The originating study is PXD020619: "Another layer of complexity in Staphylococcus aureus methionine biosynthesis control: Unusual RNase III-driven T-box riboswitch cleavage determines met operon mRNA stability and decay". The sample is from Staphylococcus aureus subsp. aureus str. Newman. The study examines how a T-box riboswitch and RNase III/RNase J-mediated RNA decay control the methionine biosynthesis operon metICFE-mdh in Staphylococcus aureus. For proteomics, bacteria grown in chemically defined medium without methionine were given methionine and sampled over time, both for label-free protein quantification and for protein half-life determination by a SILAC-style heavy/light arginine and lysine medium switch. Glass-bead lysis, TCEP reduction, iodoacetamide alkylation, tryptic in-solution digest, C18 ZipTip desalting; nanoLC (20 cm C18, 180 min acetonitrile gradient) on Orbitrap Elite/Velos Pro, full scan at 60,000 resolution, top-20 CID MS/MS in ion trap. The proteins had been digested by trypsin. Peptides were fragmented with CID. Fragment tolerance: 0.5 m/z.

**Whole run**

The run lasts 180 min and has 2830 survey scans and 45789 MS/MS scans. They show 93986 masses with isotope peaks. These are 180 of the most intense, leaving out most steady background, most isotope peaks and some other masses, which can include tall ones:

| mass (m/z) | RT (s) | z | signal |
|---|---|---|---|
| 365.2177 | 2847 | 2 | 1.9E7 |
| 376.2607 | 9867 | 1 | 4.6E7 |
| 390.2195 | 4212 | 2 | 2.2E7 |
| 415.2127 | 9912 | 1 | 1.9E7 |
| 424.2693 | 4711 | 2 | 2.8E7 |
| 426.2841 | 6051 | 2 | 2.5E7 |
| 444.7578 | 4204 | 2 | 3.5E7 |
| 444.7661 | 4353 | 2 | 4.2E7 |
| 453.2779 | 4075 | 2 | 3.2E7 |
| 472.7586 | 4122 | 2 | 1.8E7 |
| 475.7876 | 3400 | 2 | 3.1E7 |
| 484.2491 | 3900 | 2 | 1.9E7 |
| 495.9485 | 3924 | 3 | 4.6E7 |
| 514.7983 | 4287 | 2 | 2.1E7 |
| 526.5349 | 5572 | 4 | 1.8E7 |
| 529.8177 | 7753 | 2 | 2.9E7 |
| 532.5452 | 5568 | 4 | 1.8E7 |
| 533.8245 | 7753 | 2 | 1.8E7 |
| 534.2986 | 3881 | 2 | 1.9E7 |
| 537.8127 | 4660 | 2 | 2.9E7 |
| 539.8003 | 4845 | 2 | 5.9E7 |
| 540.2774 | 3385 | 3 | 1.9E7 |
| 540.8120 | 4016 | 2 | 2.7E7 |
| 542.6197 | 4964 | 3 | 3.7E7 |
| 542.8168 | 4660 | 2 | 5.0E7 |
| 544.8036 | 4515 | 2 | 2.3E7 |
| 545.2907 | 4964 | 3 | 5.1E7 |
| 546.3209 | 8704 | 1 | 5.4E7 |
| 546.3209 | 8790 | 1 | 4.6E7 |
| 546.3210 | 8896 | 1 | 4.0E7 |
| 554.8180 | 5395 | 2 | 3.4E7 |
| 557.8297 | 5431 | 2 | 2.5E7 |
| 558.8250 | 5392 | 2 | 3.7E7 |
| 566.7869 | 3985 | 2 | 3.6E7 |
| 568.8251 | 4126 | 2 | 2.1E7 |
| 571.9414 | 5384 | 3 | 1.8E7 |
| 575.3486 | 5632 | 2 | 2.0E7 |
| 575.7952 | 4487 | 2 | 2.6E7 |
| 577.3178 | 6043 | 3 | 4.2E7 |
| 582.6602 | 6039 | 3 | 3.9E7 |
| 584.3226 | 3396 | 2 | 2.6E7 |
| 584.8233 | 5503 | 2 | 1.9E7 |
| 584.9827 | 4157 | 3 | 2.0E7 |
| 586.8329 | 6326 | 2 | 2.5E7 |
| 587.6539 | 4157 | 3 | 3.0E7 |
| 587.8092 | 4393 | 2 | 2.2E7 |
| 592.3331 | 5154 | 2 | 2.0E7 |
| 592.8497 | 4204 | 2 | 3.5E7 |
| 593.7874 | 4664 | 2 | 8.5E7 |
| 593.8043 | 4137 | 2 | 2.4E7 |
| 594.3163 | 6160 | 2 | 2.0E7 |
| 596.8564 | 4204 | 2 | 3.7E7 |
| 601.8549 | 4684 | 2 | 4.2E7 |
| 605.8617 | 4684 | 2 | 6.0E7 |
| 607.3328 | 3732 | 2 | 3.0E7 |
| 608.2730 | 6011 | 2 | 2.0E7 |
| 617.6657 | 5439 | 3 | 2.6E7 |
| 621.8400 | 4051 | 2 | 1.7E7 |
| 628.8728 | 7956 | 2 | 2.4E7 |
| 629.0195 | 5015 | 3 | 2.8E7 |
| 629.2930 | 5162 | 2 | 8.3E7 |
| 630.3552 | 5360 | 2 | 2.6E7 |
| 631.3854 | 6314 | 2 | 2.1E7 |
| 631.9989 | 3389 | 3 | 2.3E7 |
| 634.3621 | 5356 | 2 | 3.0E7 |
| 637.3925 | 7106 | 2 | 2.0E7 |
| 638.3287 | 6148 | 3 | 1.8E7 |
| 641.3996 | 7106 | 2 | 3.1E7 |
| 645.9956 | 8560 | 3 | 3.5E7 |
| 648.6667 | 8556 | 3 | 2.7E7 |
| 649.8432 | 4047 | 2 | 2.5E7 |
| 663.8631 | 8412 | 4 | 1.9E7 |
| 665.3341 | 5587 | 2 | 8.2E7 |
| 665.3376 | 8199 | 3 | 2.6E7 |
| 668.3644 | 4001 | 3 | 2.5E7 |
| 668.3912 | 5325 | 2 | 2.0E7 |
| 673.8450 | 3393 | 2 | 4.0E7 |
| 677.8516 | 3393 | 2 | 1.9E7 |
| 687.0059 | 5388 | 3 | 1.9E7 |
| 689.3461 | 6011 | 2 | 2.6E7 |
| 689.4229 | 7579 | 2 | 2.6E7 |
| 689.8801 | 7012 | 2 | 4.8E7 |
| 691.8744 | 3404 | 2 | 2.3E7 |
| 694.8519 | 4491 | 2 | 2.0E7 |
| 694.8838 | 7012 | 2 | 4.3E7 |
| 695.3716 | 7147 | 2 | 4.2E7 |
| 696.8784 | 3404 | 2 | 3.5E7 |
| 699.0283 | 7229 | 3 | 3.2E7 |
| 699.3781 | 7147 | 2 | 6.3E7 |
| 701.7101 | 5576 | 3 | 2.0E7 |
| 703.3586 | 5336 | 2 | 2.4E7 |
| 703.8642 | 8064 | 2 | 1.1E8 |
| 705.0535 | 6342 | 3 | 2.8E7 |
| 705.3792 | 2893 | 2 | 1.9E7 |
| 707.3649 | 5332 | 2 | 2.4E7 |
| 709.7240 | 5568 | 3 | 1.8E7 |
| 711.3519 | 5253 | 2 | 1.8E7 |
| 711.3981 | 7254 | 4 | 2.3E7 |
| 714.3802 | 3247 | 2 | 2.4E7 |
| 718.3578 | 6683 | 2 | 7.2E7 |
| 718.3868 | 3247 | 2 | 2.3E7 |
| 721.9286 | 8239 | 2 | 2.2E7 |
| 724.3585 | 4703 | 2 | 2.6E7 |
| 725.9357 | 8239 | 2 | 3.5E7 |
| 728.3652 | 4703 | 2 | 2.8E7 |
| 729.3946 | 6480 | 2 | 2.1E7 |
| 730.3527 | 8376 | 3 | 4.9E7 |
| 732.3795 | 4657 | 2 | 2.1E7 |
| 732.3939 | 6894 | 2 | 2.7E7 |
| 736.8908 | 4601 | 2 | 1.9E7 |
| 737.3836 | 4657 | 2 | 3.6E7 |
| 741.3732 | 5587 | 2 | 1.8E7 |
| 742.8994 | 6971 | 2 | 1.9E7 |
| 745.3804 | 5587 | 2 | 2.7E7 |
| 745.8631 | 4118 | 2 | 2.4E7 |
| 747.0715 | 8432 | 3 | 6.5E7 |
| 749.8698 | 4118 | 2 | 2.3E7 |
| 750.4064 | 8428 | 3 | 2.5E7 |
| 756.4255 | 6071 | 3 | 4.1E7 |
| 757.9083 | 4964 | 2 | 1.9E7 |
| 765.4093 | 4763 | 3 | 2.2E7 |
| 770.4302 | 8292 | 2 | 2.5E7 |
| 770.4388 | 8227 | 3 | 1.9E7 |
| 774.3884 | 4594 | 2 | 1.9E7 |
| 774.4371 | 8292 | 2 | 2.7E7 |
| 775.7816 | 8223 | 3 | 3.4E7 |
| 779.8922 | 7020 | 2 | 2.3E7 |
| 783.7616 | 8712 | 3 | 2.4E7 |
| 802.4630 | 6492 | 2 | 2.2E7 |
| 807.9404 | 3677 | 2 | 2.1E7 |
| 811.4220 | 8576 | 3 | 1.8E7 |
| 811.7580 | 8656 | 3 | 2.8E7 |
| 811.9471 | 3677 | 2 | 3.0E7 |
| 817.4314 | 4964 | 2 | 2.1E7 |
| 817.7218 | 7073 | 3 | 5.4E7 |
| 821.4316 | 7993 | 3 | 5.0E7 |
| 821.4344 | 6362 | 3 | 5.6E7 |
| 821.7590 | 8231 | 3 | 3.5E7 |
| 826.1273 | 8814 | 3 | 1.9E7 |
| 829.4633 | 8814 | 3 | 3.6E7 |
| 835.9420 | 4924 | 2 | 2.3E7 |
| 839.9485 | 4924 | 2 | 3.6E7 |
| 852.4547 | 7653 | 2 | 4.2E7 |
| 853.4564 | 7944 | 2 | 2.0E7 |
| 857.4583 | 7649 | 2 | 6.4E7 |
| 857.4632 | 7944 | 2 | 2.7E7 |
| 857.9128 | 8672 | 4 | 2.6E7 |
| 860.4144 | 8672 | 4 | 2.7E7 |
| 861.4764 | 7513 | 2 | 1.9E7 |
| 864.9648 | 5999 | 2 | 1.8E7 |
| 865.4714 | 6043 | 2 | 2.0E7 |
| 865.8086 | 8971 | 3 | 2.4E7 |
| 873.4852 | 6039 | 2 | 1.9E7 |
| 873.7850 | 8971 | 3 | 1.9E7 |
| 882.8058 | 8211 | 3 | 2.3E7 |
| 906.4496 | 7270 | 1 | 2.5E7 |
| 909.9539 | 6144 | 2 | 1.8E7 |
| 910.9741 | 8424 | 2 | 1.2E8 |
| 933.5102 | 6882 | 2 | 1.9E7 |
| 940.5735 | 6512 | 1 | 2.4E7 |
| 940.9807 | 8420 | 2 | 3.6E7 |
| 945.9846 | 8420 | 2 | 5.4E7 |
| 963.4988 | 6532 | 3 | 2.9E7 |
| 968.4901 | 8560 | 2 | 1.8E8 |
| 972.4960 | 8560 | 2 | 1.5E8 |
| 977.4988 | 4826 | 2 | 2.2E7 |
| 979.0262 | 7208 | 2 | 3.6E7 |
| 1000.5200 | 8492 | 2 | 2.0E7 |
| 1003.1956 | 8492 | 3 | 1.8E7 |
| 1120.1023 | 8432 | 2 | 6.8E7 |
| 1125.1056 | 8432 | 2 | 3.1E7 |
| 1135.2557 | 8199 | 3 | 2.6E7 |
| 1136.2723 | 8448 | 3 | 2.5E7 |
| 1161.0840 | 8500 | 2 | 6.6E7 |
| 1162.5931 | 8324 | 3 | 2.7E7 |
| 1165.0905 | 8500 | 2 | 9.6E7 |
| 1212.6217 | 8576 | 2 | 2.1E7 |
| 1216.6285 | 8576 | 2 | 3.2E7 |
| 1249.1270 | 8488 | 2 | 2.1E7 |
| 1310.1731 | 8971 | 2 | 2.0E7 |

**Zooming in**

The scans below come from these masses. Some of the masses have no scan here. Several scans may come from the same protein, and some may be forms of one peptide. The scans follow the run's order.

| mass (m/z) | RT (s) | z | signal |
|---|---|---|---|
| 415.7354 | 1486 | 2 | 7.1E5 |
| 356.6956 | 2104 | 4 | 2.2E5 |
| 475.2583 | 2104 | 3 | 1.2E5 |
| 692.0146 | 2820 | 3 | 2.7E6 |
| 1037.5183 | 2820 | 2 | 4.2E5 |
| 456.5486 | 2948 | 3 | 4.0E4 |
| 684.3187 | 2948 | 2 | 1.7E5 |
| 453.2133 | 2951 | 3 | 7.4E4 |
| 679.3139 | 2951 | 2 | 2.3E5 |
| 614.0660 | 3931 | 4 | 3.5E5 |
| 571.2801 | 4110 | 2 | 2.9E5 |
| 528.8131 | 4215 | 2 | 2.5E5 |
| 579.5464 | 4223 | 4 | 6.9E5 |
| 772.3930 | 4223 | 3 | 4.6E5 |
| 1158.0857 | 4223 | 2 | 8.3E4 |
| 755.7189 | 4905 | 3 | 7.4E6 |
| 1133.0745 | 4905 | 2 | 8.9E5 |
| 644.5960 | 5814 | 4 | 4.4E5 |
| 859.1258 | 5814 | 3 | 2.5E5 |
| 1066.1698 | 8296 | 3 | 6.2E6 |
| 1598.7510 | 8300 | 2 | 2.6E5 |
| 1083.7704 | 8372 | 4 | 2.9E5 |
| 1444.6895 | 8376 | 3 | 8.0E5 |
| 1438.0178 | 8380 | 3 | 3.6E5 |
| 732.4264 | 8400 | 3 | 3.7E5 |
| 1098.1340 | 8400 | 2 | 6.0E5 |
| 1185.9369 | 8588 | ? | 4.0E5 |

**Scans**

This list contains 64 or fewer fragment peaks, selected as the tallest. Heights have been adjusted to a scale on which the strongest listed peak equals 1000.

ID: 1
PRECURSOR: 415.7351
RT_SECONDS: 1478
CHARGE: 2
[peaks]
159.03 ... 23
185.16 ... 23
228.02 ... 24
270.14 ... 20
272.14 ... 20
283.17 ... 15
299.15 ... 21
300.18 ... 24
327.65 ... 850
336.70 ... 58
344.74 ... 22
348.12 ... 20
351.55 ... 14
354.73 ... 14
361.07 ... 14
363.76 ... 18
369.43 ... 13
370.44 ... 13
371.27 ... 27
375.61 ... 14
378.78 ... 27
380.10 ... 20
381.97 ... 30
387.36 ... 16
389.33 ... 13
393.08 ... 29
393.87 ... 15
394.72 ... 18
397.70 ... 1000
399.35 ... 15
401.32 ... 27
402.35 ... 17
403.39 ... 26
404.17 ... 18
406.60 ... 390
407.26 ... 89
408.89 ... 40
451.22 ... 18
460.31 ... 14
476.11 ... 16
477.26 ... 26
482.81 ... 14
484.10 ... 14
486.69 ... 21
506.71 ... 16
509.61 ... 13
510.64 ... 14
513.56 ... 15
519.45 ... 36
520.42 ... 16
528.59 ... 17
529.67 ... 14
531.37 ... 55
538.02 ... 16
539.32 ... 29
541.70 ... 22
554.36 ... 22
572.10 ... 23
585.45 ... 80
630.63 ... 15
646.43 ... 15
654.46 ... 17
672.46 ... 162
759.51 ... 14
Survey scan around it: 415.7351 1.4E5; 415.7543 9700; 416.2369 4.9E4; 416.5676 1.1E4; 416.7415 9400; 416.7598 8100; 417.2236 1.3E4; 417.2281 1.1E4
Sequences that fit: unknown

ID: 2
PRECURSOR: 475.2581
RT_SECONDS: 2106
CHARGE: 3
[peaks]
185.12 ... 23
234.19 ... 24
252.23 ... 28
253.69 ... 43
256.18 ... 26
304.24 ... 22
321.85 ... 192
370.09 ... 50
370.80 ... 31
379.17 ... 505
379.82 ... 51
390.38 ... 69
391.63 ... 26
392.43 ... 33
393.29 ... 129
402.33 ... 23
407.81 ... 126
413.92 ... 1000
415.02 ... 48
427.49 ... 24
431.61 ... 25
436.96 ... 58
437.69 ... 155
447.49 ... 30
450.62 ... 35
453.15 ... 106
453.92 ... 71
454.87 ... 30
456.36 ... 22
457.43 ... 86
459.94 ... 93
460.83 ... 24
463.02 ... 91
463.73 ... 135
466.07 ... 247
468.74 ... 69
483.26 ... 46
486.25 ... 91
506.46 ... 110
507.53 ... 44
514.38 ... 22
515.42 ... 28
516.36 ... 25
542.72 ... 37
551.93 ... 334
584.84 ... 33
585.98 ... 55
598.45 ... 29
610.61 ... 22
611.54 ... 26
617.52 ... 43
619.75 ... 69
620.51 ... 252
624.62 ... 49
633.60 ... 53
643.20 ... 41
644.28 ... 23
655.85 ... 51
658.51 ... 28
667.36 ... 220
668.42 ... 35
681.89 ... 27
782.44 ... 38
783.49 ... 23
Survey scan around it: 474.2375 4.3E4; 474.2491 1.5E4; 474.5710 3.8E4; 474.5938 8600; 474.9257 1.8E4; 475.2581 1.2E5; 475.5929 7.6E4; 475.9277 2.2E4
Sequences that fit:
1. LAHMVDDK[Label:13C(6)15N(2)]LHAR[Label:13C(6)15N(4)] 99%
Identified fragments: 256.18 [y2], 321.85 [y5^2], 379.17 [y6^2], 393.29 [y3], 413.92 [y10^3 or b11^3], 437.69 [y11^3], 453.15 [b4], 459.94 [b8^2], 486.25 [y8^2], 506.46 [y4], 507.53 [y4 isotope], 551.93 [y9^2], 620.51 [y10^2 or b11^2], 667.36 [b6], 668.42 [b6 isotope], 782.44 [b7], 783.49 [b7 isotope]

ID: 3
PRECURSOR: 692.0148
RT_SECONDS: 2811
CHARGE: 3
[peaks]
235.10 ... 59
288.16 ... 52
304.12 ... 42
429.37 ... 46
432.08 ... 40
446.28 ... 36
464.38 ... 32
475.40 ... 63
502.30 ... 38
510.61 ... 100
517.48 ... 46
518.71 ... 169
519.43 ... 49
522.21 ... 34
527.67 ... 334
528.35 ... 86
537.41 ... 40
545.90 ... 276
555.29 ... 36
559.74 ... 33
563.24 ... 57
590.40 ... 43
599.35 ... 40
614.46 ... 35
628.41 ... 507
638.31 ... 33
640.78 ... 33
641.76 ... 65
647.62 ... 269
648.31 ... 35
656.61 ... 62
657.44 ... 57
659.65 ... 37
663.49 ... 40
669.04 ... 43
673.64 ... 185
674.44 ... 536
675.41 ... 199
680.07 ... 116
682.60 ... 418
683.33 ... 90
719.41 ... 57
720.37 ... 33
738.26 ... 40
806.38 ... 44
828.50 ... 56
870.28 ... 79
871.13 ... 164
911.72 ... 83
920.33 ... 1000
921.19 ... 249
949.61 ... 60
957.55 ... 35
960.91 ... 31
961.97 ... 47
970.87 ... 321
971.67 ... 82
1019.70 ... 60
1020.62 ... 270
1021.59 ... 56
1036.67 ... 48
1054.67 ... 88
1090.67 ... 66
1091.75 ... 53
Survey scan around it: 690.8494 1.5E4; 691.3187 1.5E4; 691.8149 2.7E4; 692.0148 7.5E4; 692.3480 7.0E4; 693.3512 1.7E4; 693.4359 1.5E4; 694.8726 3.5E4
Sequences that fit:
1. K[Label:13C(6)15N(2)]VDLQQNDAPETQK[Label:13C(6)15N(2)]EVTD 98%
Identified fragments: 235.10 [y2], 464.38 [b4], 510.61 [b9^2], 518.71 [y9-H2O^2], 527.67 [y9^2], 563.24 [y10^2], 599.35 [y5], 647.62 [b17^3], 674.44 [b12^2], 828.50 [y7], 871.13 [b15^2], 911.72 [b16-H2O^2 or y16-NH3^2], 920.33 [y16^2 or b16^2], 949.61 [b8], 957.55 [y8], 970.87 [b17^2], 1020.62 [b9], 1021.59 [b9 isotope], 1054.67 [y9]

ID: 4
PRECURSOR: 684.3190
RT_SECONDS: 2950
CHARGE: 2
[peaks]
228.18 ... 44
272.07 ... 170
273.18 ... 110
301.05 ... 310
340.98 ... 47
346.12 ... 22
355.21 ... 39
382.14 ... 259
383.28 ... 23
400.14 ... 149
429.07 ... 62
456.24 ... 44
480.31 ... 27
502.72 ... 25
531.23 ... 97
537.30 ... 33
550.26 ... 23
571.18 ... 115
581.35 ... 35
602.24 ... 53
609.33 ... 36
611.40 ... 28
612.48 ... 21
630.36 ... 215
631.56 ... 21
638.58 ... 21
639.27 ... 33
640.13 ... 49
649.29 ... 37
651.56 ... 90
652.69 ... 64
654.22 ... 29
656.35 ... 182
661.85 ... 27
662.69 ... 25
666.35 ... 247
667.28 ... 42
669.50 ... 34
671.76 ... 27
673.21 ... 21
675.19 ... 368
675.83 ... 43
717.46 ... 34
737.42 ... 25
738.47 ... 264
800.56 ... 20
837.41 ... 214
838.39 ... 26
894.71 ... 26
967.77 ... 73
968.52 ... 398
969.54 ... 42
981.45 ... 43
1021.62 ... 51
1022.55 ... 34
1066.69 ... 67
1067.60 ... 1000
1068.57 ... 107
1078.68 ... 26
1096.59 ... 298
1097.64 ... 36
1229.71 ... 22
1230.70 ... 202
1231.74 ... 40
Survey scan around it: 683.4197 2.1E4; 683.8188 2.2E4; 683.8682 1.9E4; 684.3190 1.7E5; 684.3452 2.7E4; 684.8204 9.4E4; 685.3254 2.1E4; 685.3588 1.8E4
Sequences that fit:
1. HYVMVSTYDSR[Label:13C(6)15N(4)] 99%
Identified fragments: 272.07 [y2], 301.05 [b2], 382.14 [b3-H2O], 383.28 [b3-H2O isotope], 400.14 [b3], 531.23 [b4], 550.26 [y4], 630.36 [b5], 651.56 [y5], 675.19 [parent-H2O^2], 717.46 [b6], 738.47 [y6], 800.56 [b7-H2O], 837.41 [y7], 838.39 [y7 isotope], 968.52 [y8], 969.54 [y8 isotope], 981.45 [b8], 1067.60 [y9], 1068.57 [y9 isotope], 1078.68 [b9-H2O], 1096.59 [b9], 1097.64 [b9 isotope], 1230.70 [y10], 1231.74 [y10 isotope]

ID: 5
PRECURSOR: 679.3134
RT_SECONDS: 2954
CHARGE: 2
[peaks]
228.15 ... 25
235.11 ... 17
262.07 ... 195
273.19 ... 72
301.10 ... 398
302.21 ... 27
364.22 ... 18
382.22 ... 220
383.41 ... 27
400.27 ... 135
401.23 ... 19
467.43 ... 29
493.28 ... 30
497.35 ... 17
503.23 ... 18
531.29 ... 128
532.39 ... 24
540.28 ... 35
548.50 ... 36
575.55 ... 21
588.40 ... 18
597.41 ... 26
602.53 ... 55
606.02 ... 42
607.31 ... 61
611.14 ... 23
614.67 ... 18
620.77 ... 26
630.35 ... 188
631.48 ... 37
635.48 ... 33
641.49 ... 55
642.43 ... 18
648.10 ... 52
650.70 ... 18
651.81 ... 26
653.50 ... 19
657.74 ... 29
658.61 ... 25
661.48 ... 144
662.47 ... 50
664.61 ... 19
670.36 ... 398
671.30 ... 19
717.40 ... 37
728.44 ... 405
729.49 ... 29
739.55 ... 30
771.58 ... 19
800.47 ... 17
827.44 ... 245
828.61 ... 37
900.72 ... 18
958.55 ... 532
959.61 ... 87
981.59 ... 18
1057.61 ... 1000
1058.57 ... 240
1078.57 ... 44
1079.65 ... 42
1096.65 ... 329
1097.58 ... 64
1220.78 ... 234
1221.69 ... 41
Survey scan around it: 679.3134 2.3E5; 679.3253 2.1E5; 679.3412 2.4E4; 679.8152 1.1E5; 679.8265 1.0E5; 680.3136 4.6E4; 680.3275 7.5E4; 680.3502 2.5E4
Relative to scan 4, this peptide measures about 10.01 Da lighter. Recurring here: that scan's b2, b3, b4, b5, b6, b8 and b9. Moved by the same mass: that scan's y2 to 262.07, y4 to 540.28, y5 to 641.49, y6 to 728.44, y7 to 827.44.
Sequences that fit:
1. HYVMVSTYDSR 99%
Identified fragments: 262.07 [y2], 273.19 [a2], 301.10 [b2], 382.22 [b3-H2O], 383.41 [b3-H2O isotope], 400.27 [b3], 401.23 [b3 isotope], 531.29 [b4], 532.39 [b4 isotope], 540.28 [y4], 630.35 [b5], 631.48 [b5 isotope], 641.49 [y5], 642.43 [y5 isotope], 670.36 [parent-H2O^2], 717.40 [b6], 728.44 [y6], 729.49 [y6 isotope], 800.47 [b7-H2O], 827.44 [y7], 828.61 [y7 isotope], 958.55 [y8], 959.61 [y8 isotope], 981.59 [b8], 1057.61 [y9], 1058.57 [y9 isotope], 1078.57 [b9-H2O], 1096.65 [b9], 1097.58 [b9 isotope], 1220.78 [y10], 1221.69 [y10 isotope]

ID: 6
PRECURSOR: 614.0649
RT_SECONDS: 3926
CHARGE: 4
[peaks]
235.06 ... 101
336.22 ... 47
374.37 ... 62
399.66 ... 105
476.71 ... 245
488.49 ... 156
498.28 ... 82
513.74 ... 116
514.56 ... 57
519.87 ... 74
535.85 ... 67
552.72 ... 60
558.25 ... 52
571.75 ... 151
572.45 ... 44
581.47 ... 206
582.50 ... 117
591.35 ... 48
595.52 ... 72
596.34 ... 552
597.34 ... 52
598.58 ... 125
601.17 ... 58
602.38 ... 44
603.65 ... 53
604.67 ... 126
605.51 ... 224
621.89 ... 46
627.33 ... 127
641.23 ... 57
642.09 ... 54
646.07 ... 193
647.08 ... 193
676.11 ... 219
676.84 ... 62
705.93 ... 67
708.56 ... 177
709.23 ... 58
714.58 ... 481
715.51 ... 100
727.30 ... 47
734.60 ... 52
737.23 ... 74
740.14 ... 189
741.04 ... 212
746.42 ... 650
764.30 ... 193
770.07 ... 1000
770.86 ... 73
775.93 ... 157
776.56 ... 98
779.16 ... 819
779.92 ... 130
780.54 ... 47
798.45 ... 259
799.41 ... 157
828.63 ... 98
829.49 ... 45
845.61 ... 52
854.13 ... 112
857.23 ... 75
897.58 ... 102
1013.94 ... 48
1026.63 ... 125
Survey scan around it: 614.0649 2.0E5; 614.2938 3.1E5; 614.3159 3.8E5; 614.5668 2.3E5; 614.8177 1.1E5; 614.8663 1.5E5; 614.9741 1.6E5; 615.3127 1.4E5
Sequences that fit:
1. RLVEENGVEHEGELDRYPLAK 99%
Identified fragments: 374.37 [y6^2], 399.66 [b7^2], 476.71 [y12^3], 488.49 [y8^2], 498.28 [b4], 513.74 [b9^2 or y13-H2O^3], 571.75 [y15^3], 581.47 [y10^2], 591.35 [y5], 627.33 [b5], 646.07 [y11^2], 708.56 [b18^3], 714.58 [y12^2], 740.14 [b13^2], 746.42 [b19^3], 770.07 [b20^3 or y13-H2O^2], 779.16 [y13^2], 798.45 [b7], 799.41 [b7 isotope], 828.63 [y14^2], 854.13 [b15^2], 857.23 [y15^2], 897.58 [b8], 1026.63 [b9]

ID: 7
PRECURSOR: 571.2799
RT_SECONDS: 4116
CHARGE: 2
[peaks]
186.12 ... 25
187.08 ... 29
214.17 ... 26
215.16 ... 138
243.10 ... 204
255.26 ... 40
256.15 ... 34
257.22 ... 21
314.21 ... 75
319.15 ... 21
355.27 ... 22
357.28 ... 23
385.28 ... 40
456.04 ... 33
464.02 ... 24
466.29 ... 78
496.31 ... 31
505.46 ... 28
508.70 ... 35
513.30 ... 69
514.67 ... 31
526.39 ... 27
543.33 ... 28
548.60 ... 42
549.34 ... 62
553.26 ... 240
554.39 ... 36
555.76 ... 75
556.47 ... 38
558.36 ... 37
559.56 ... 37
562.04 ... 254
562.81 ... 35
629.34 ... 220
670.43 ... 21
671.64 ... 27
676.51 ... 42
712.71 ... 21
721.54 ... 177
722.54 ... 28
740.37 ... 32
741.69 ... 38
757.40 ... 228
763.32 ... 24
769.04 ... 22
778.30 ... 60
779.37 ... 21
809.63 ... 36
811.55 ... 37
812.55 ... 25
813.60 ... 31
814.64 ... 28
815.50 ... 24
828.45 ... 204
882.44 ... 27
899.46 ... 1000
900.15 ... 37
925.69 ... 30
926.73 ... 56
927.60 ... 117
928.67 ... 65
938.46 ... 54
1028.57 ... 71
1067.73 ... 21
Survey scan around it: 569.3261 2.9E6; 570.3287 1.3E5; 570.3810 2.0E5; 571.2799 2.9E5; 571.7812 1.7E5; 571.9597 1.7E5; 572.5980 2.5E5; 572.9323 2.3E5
Sequences that fit:
1. IEAAQYFDGK 99%
Identified fragments: 215.16 [a2], 243.10 [b2], 314.21 [b3], 319.15 [y3], 357.28 [a4], 385.28 [b4], 466.29 [y4], 496.31 [b5-NH3], 513.30 [b5], 562.04 [parent-H2O^2], 629.34 [y5], 676.51 [b6], 740.37 [y6-NH3], 757.40 [y6], 828.45 [y7], 882.44 [y8-NH3], 899.46 [y8], 938.46 [b8], 1028.57 [y9]

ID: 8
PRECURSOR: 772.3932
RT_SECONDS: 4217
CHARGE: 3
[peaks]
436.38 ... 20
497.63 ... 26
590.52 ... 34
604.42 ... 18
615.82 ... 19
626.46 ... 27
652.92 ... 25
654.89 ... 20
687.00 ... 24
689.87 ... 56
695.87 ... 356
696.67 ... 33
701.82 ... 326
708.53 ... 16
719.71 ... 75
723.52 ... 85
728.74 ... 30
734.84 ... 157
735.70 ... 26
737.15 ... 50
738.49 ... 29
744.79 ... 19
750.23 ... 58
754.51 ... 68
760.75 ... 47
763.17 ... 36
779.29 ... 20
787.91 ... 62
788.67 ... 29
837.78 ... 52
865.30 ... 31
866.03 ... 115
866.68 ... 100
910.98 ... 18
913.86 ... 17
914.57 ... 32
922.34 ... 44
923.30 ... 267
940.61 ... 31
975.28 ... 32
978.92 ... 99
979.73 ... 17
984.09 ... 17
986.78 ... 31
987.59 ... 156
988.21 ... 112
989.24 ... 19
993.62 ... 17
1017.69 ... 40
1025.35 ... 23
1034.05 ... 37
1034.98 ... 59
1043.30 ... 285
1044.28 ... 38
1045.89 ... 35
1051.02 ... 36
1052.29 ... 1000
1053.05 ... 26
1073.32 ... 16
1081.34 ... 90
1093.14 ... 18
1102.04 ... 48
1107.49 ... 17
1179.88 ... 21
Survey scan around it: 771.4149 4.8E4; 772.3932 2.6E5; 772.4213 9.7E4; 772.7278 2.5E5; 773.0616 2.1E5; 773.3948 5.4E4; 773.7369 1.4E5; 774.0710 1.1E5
Sequences that fit:
1. LVEENGVEHEGELDR[Label:13C(6)15N(4)]YPLAK[Label:13C(6)15N(2)] 99%
Identified fragments: 590.52 [y10^2], 695.87 [y18-H2O^3], 701.82 [y18^3], 723.52 [y12^2], 734.84 [y19^3], 787.91 [y13^2], 866.03 [y15^2], 923.30 [y16^2], 940.61 [b16^2], 978.92 [y17-H2O^2 or y17-NH3^2], 987.59 [y17^2], 1043.30 [y18-H2O^2], 1052.29 [y18^2], 1081.34 [b19^2]

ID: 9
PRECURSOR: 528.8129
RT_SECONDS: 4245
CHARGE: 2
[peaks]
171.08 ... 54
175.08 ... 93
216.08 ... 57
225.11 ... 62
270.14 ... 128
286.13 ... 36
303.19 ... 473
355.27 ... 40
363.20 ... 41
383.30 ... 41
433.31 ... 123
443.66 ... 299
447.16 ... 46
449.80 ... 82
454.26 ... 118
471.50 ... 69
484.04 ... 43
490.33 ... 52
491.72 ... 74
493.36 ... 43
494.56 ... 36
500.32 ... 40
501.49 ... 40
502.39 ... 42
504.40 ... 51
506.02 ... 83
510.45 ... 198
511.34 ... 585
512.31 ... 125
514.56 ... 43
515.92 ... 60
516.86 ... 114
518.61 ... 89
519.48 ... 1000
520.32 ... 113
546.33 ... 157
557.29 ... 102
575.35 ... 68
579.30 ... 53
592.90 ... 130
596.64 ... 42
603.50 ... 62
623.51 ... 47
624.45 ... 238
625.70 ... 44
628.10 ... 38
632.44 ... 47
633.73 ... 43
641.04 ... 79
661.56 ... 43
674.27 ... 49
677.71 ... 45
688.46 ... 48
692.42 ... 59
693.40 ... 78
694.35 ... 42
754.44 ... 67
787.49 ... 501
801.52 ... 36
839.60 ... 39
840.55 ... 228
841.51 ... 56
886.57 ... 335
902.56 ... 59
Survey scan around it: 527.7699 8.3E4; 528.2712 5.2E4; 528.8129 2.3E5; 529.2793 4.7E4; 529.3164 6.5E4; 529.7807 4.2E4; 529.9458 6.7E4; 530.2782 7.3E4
Sequences that fit:
1. GIVYIGAEVK[Label:13C(6)15N(2)] 99%
Identified fragments: 171.08 [b2], 270.14 [b3], 383.30 [y3], 433.31 [b4], 443.66 [y8^2], 454.26 [y4], 493.36 [y5-H2O], 500.32 [y9^2], 511.34 [y5], 512.31 [y5 isotope], 519.48 [parent-H2O^2], 546.33 [b5], 575.35 [a6], 603.50 [b6], 624.45 [y6], 787.49 [y7], 886.57 [y8], 902.56 [b9]

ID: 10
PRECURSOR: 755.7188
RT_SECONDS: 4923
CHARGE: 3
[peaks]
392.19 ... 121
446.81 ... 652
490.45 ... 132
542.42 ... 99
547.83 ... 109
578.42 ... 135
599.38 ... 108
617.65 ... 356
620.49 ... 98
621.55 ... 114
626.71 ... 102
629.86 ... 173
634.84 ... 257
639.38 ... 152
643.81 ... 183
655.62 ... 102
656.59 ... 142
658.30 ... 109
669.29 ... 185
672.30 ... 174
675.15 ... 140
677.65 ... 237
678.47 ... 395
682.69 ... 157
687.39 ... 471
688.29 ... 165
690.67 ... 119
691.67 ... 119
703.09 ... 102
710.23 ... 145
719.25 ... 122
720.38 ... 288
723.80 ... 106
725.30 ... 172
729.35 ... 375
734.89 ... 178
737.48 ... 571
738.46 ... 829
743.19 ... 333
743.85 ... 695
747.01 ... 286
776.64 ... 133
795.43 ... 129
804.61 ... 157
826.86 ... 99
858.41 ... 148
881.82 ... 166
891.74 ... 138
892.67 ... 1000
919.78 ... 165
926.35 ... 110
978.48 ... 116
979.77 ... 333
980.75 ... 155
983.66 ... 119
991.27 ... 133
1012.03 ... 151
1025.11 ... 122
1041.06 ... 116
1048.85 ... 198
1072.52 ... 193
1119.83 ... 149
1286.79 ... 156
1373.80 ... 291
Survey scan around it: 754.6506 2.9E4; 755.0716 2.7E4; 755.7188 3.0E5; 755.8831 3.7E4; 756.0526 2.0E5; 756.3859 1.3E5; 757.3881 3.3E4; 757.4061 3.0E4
Sequences that fit:
1. VFNR[Label:13C(6)15N(4)]EEGDDTLSPGVNQLVR[Label:13C(6)15N(4)] 90%
Identified fragments: 446.81 [y8^2], 490.45 [y9^2], 578.42 [b10-H2O^2], 621.55 [y5-H2O], 639.38 [y5 or b5-NH3], 643.81 [b11^2], 656.59 [b5], 678.47 [b12-H2O^2], 687.39 [b12^2], 738.46 [y6], 795.43 [y7], 892.67 [y8], 979.77 [y9], 980.75 [y9 isotope], 1041.06 [b19^2], 1072.52 [b9], 1286.79 [b11], 1373.80 [b12]

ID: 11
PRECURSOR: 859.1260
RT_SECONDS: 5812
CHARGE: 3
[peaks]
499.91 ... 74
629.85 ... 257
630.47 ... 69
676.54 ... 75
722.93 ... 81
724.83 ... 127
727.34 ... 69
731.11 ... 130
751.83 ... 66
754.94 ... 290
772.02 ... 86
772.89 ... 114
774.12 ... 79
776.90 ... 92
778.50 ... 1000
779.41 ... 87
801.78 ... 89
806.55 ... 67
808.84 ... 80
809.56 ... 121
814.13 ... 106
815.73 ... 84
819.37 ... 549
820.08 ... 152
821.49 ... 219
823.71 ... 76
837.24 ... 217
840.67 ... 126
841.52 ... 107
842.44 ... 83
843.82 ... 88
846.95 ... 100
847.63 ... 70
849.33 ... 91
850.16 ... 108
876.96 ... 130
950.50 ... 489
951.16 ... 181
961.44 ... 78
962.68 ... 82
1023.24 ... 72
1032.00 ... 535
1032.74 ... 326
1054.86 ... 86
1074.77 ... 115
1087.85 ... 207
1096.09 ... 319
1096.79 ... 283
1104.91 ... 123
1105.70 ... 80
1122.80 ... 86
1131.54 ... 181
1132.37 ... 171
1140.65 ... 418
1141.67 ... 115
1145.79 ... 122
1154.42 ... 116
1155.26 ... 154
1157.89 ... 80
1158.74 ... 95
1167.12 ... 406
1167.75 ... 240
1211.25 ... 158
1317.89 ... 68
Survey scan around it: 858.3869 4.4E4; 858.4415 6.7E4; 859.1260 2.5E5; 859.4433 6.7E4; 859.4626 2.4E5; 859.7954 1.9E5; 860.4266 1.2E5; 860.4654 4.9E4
Sequences that fit:
1. IEAAQYFDGK[Label:13C(6)15N(2)]GEIPR[Label:13C(6)15N(4)]EDVATVLK[Label:13C(6)15N(2)] 99%
Identified fragments: 629.85 [y11^2], 676.54 [b6], 722.93 [y13^2], 754.94 [y20^3], 778.50 [y21^3], 819.37 [y15^2], 847.63 [b15^2], 876.96 [y16^2], 950.50 [y17^2], 1023.24 [y18-H2O^2], 1032.00 [y18^2], 1054.86 [b19^2], 1096.09 [y19^2], 1104.91 [b20^2], 1131.54 [b10 or y20^2], 1145.79 [y10 or b21-H2O^2], 1167.12 [y21^2], 1211.25 [b22^2]

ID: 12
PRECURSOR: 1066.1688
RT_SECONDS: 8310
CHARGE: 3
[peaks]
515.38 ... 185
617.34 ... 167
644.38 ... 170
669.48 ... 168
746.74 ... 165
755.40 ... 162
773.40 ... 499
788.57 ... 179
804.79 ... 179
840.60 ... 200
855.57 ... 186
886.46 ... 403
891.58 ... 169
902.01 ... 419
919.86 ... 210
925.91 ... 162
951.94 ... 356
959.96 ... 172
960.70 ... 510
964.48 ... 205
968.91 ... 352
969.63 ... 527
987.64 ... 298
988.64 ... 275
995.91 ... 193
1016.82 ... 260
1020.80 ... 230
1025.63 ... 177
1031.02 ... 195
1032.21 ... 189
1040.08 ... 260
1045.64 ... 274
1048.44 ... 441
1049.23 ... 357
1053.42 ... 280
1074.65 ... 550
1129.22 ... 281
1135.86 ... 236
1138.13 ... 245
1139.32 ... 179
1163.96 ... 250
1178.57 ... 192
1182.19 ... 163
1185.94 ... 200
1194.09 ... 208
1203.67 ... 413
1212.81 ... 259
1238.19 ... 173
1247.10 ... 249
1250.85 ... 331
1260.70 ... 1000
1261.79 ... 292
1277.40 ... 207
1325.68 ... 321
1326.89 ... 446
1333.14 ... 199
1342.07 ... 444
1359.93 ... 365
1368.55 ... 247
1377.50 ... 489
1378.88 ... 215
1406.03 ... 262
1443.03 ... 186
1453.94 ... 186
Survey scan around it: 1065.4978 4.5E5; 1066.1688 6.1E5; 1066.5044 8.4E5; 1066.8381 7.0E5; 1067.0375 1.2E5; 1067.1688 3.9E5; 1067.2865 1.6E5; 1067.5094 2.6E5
Sequences that fit:
1. NLGIHVASPVFDGANDDDVWSTIEEAGMAR[Label:13C(6)15N(4)] 99%
Identified fragments: 515.38 [y5], 644.38 [y6], 755.40 [y7-H2O], 773.40 [y7], 804.79 [b16^2], 886.46 [y8], 919.86 [b18^2], 968.91 [b19^2], 987.64 [y9], 1074.65 [y10], 1135.86 [b11], 1212.81 [b23^2], 1250.85 [b12], 1260.70 [y11], 1261.79 [y11 isotope], 1277.40 [b24^2], 1342.07 [b25^2], 1359.93 [y12], 1377.50 [b26^2], 1378.88 [b14], 1406.03 [b27^2]

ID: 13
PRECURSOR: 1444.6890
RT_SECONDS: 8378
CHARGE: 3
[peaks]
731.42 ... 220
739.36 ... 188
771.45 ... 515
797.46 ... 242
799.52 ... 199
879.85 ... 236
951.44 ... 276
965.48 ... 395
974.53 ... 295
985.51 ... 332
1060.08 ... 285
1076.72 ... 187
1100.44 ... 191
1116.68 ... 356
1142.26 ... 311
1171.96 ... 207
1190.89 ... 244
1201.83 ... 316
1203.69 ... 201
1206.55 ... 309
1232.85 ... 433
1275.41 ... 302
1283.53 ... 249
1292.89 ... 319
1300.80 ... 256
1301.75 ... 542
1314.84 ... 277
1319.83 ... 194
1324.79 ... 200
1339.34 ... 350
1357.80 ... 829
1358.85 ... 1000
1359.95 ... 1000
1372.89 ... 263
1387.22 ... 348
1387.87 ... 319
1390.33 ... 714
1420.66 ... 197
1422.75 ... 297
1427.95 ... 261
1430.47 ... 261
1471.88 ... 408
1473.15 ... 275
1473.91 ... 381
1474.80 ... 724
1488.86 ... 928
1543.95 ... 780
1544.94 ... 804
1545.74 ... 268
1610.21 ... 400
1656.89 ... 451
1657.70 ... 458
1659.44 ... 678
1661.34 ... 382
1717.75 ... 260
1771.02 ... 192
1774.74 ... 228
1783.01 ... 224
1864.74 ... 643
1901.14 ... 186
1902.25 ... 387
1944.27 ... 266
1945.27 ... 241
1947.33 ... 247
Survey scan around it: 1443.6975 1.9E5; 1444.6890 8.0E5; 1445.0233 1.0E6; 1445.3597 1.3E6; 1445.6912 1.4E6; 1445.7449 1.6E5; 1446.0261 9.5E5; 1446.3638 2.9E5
Sequences that fit:
1. SNSGTC[Carbamidomethyl]YNQR[Label:13C(6)15N(4)]PIVAVGDVVEYNEILADGPSMELGEMALGR[Label:13C(6)15N(4)] 90%
Identified fragments: 985.51 [y9], 1116.68 [y10], 1203.69 [y11], 1300.80 [y12], 1357.80 [y13], 1387.87 [y26^2], 1473.15 [y28^2], 1543.95 [y15], 1544.94 [y15 isotope], 1656.89 [y16], 1657.70 [y16 isotope], 1661.34 [y31^2]

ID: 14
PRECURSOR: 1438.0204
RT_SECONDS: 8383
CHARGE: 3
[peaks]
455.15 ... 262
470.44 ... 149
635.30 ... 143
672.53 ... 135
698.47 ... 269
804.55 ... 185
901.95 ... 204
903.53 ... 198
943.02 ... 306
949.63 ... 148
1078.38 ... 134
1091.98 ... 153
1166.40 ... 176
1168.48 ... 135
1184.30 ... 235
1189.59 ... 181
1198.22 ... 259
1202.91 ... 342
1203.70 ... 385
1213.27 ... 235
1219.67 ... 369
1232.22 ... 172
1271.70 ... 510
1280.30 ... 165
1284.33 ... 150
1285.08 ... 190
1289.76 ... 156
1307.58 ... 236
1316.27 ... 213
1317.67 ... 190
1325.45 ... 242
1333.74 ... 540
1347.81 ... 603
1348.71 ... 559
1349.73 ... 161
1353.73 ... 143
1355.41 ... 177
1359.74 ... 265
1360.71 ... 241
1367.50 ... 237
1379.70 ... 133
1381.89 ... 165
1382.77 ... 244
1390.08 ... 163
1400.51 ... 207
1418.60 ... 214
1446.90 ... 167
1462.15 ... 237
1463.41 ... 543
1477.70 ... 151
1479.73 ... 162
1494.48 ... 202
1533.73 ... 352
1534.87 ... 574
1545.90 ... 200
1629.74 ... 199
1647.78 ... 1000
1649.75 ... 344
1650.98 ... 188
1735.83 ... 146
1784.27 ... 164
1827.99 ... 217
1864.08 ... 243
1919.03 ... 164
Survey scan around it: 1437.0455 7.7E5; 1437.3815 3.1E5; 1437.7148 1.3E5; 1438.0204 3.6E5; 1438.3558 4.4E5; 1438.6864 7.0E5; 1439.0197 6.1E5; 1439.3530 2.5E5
Sequences that fit:
1. SNSGTC[Carbamidomethyl]YNQRPIVAVGDVVEYNEILADGPSMELGEMALGR 40%
Identified fragments: 1168.48 [b10], 1203.70 [b22-H2O^2], 1347.81 [y13], 1348.71 [y13 isotope], 1382.77 [y26^2], 1390.08 [b25^2], 1418.60 [y27^2], 1477.70 [b13], 1533.73 [y15], 1629.74 [y16-NH3 or b15-H2O], 1647.78 [b15], 1919.03 [b18]

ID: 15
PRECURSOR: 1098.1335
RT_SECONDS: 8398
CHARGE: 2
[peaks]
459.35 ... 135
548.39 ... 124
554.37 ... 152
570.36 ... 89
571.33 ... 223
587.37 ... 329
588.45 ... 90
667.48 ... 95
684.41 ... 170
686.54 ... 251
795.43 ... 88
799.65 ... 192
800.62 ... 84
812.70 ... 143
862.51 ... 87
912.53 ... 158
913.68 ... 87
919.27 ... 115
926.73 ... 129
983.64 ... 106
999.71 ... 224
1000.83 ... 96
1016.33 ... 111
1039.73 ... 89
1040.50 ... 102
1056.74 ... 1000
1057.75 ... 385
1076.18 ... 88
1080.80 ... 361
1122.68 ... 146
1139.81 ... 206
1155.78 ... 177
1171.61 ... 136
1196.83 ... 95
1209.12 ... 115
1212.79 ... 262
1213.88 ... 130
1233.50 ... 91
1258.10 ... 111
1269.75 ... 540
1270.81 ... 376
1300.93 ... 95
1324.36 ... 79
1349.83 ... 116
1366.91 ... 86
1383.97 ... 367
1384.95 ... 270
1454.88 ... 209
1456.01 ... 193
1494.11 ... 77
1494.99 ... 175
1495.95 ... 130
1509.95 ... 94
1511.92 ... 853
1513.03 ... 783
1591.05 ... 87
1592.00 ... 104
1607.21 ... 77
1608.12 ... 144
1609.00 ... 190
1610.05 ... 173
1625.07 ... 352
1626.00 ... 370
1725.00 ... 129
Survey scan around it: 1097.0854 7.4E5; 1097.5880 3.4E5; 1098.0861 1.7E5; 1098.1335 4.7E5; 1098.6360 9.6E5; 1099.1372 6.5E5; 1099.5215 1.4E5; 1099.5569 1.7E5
Sequences that fit:
1. MNILVIGANGGVGSLLVQQLAK 99%
Identified fragments: 459.35 [y4], 554.37 [b5-NH3], 570.36 [y5-NH3], 571.33 [b5], 587.37 [y5], 588.45 [y5 isotope], 667.48 [b6-NH3], 684.41 [b6], 686.54 [y6], 795.43 [b8-NH3], 799.65 [y7], 800.62 [y7 isotope], 812.70 [b8], 862.51 [y18^2], 912.53 [y8], 913.68 [y8 isotope], 919.27 [y19^2], 926.73 [b9], 983.64 [b10], 999.71 [y9], 1000.83 [y9 isotope], 1039.73 [y10-NH3], 1040.50 [b11], 1056.74 [y10], 1057.75 [y10 isotope], 1122.68 [b12-NH3], 1139.81 [b12], 1155.78 [y11], 1196.83 [b13], 1212.79 [y12], 1213.88 [y12 isotope], 1269.75 [y13], 1270.81 [y13 isotope], 1366.91 [y14-NH3], 1383.97 [y14], 1384.95 [y14 isotope], 1454.88 [y15], 1456.01 [y15 isotope], 1494.11 [y16-H2O], 1494.99 [y16-NH3], 1495.95 [y16-NH3 isotope], 1509.95 [b16], 1511.92 [y16], 1513.03 [y16 isotope], 1591.05 [b17-H2O], 1592.00 [b17-NH3], 1607.21 [y17-H2O], 1609.00 [b17], 1610.05 [b17 isotope], 1625.07 [y17], 1626.00 [y17 isotope]

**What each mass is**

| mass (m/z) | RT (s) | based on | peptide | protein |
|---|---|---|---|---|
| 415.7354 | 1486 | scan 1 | not assigned | - |
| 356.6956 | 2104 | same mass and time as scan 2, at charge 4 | LAHMVDDK[Label:13C(6)15N(2)]LHAR[Label:13C(6)15N(4)] | rpoB |
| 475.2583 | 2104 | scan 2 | LAHMVDDK[Label:13C(6)15N(2)]LHAR[Label:13C(6)15N(4)] | rpoB |
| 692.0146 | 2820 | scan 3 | K[Label:13C(6)15N(2)]VDLQQNDAPETQK[Label:13C(6)15N(2)]EVTD | rpoB |
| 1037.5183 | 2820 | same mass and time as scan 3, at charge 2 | K[Label:13C(6)15N(2)]VDLQQNDAPETQK[Label:13C(6)15N(2)]EVTD | rpoB |
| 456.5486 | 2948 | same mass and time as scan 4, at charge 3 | HYVMVSTYDSR[Label:13C(6)15N(4)] | Uncharacterized protein (A0A0H3KI18) |
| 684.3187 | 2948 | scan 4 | HYVMVSTYDSR[Label:13C(6)15N(4)] | Uncharacterized protein (A0A0H3KI18) |
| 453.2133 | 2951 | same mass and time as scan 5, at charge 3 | HYVMVSTYDSR | Uncharacterized protein (A0A0H3KI18) |
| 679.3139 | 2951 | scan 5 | HYVMVSTYDSR | Uncharacterized protein (A0A0H3KI18) |
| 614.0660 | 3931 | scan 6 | RLVEENGVEHEGELDRYPLAK | rpoB |
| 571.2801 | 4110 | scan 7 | IEAAQYFDGK | Uncharacterized protein (A0A0H3KI18) |
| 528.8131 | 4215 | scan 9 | GIVYIGAEVK[Label:13C(6)15N(2)] | rpoB |
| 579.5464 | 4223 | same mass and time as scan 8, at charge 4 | LVEENGVEHEGELDR[Label:13C(6)15N(4)]YPLAK[Label:13C(6)15N(2)] | rpoB |
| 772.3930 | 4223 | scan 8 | LVEENGVEHEGELDR[Label:13C(6)15N(4)]YPLAK[Label:13C(6)15N(2)] | rpoB |
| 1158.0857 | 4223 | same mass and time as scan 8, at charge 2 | LVEENGVEHEGELDR[Label:13C(6)15N(4)]YPLAK[Label:13C(6)15N(2)] | rpoB |
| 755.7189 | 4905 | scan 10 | VFNR[Label:13C(6)15N(4)]EEGDDTLSPGVNQLVR[Label:13C(6)15N(4)] | rpoB |
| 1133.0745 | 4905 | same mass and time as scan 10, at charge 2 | VFNR[Label:13C(6)15N(4)]EEGDDTLSPGVNQLVR[Label:13C(6)15N(4)] | rpoB |
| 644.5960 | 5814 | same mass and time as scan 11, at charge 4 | IEAAQYFDGK[Label:13C(6)15N(2)]GEIPR[Label:13C(6)15N(4)]EDVATVLK[Label:13C(6)15N(2)] | Uncharacterized protein (A0A0H3KI18) |
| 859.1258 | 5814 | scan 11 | IEAAQYFDGK[Label:13C(6)15N(2)]GEIPR[Label:13C(6)15N(4)]EDVATVLK[Label:13C(6)15N(2)] | Uncharacterized protein (A0A0H3KI18) |
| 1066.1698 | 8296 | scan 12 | NLGIHVASPVFDGANDDDVWSTIEEAGMAR[Label:13C(6)15N(4)] | rpoB |
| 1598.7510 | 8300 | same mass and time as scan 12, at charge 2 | NLGIHVASPVFDGANDDDVWSTIEEAGMAR[Label:13C(6)15N(4)] | rpoB |
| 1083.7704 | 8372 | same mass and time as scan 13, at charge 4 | SNSGTC[Carbamidomethyl]YNQR[Label:13C(6)15N(4)]PIVAVGDVVEYNEILADGPSMELGEMALGR[Label:13C(6)15N(4)] | rpoB |
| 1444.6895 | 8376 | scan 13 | SNSGTC[Carbamidomethyl]YNQR[Label:13C(6)15N(4)]PIVAVGDVVEYNEILADGPSMELGEMALGR[Label:13C(6)15N(4)] | rpoB |
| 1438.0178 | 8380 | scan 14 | SNSGTC[Carbamidomethyl]YNQRPIVAVGDVVEYNEILADGPSMELGEMALGR (only a guess) | rpoB, if the peptide is right |
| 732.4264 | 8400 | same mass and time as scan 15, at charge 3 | MNILVIGANGGVGSLLVQQLAK | Uncharacterized protein (A0A0H3KI18) |
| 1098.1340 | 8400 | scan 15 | MNILVIGANGGVGSLLVQQLAK | Uncharacterized protein (A0A0H3KI18) |
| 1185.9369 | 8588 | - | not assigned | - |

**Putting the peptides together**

- Scans 2, 3, 6, 8, 9, 10, 12 and 13: 8 peptides of DNA-directed RNA polymerase subunit beta (rpoB, A6QEJ4). These scans cover residues 693-713, 717-756, 827-836, 891-910, 982-1011, 1040-1051 and 1166-1183 of its 1183 residues. Scan 14 may belong here too.
- Scans 4, 5, 7, 11 and 15: 4 peptides of Uncharacterized protein (NWMN_2048, A0A0H3KI18). These scans cover residues 1-22, 107-117 and 165-187 of its 221 residues.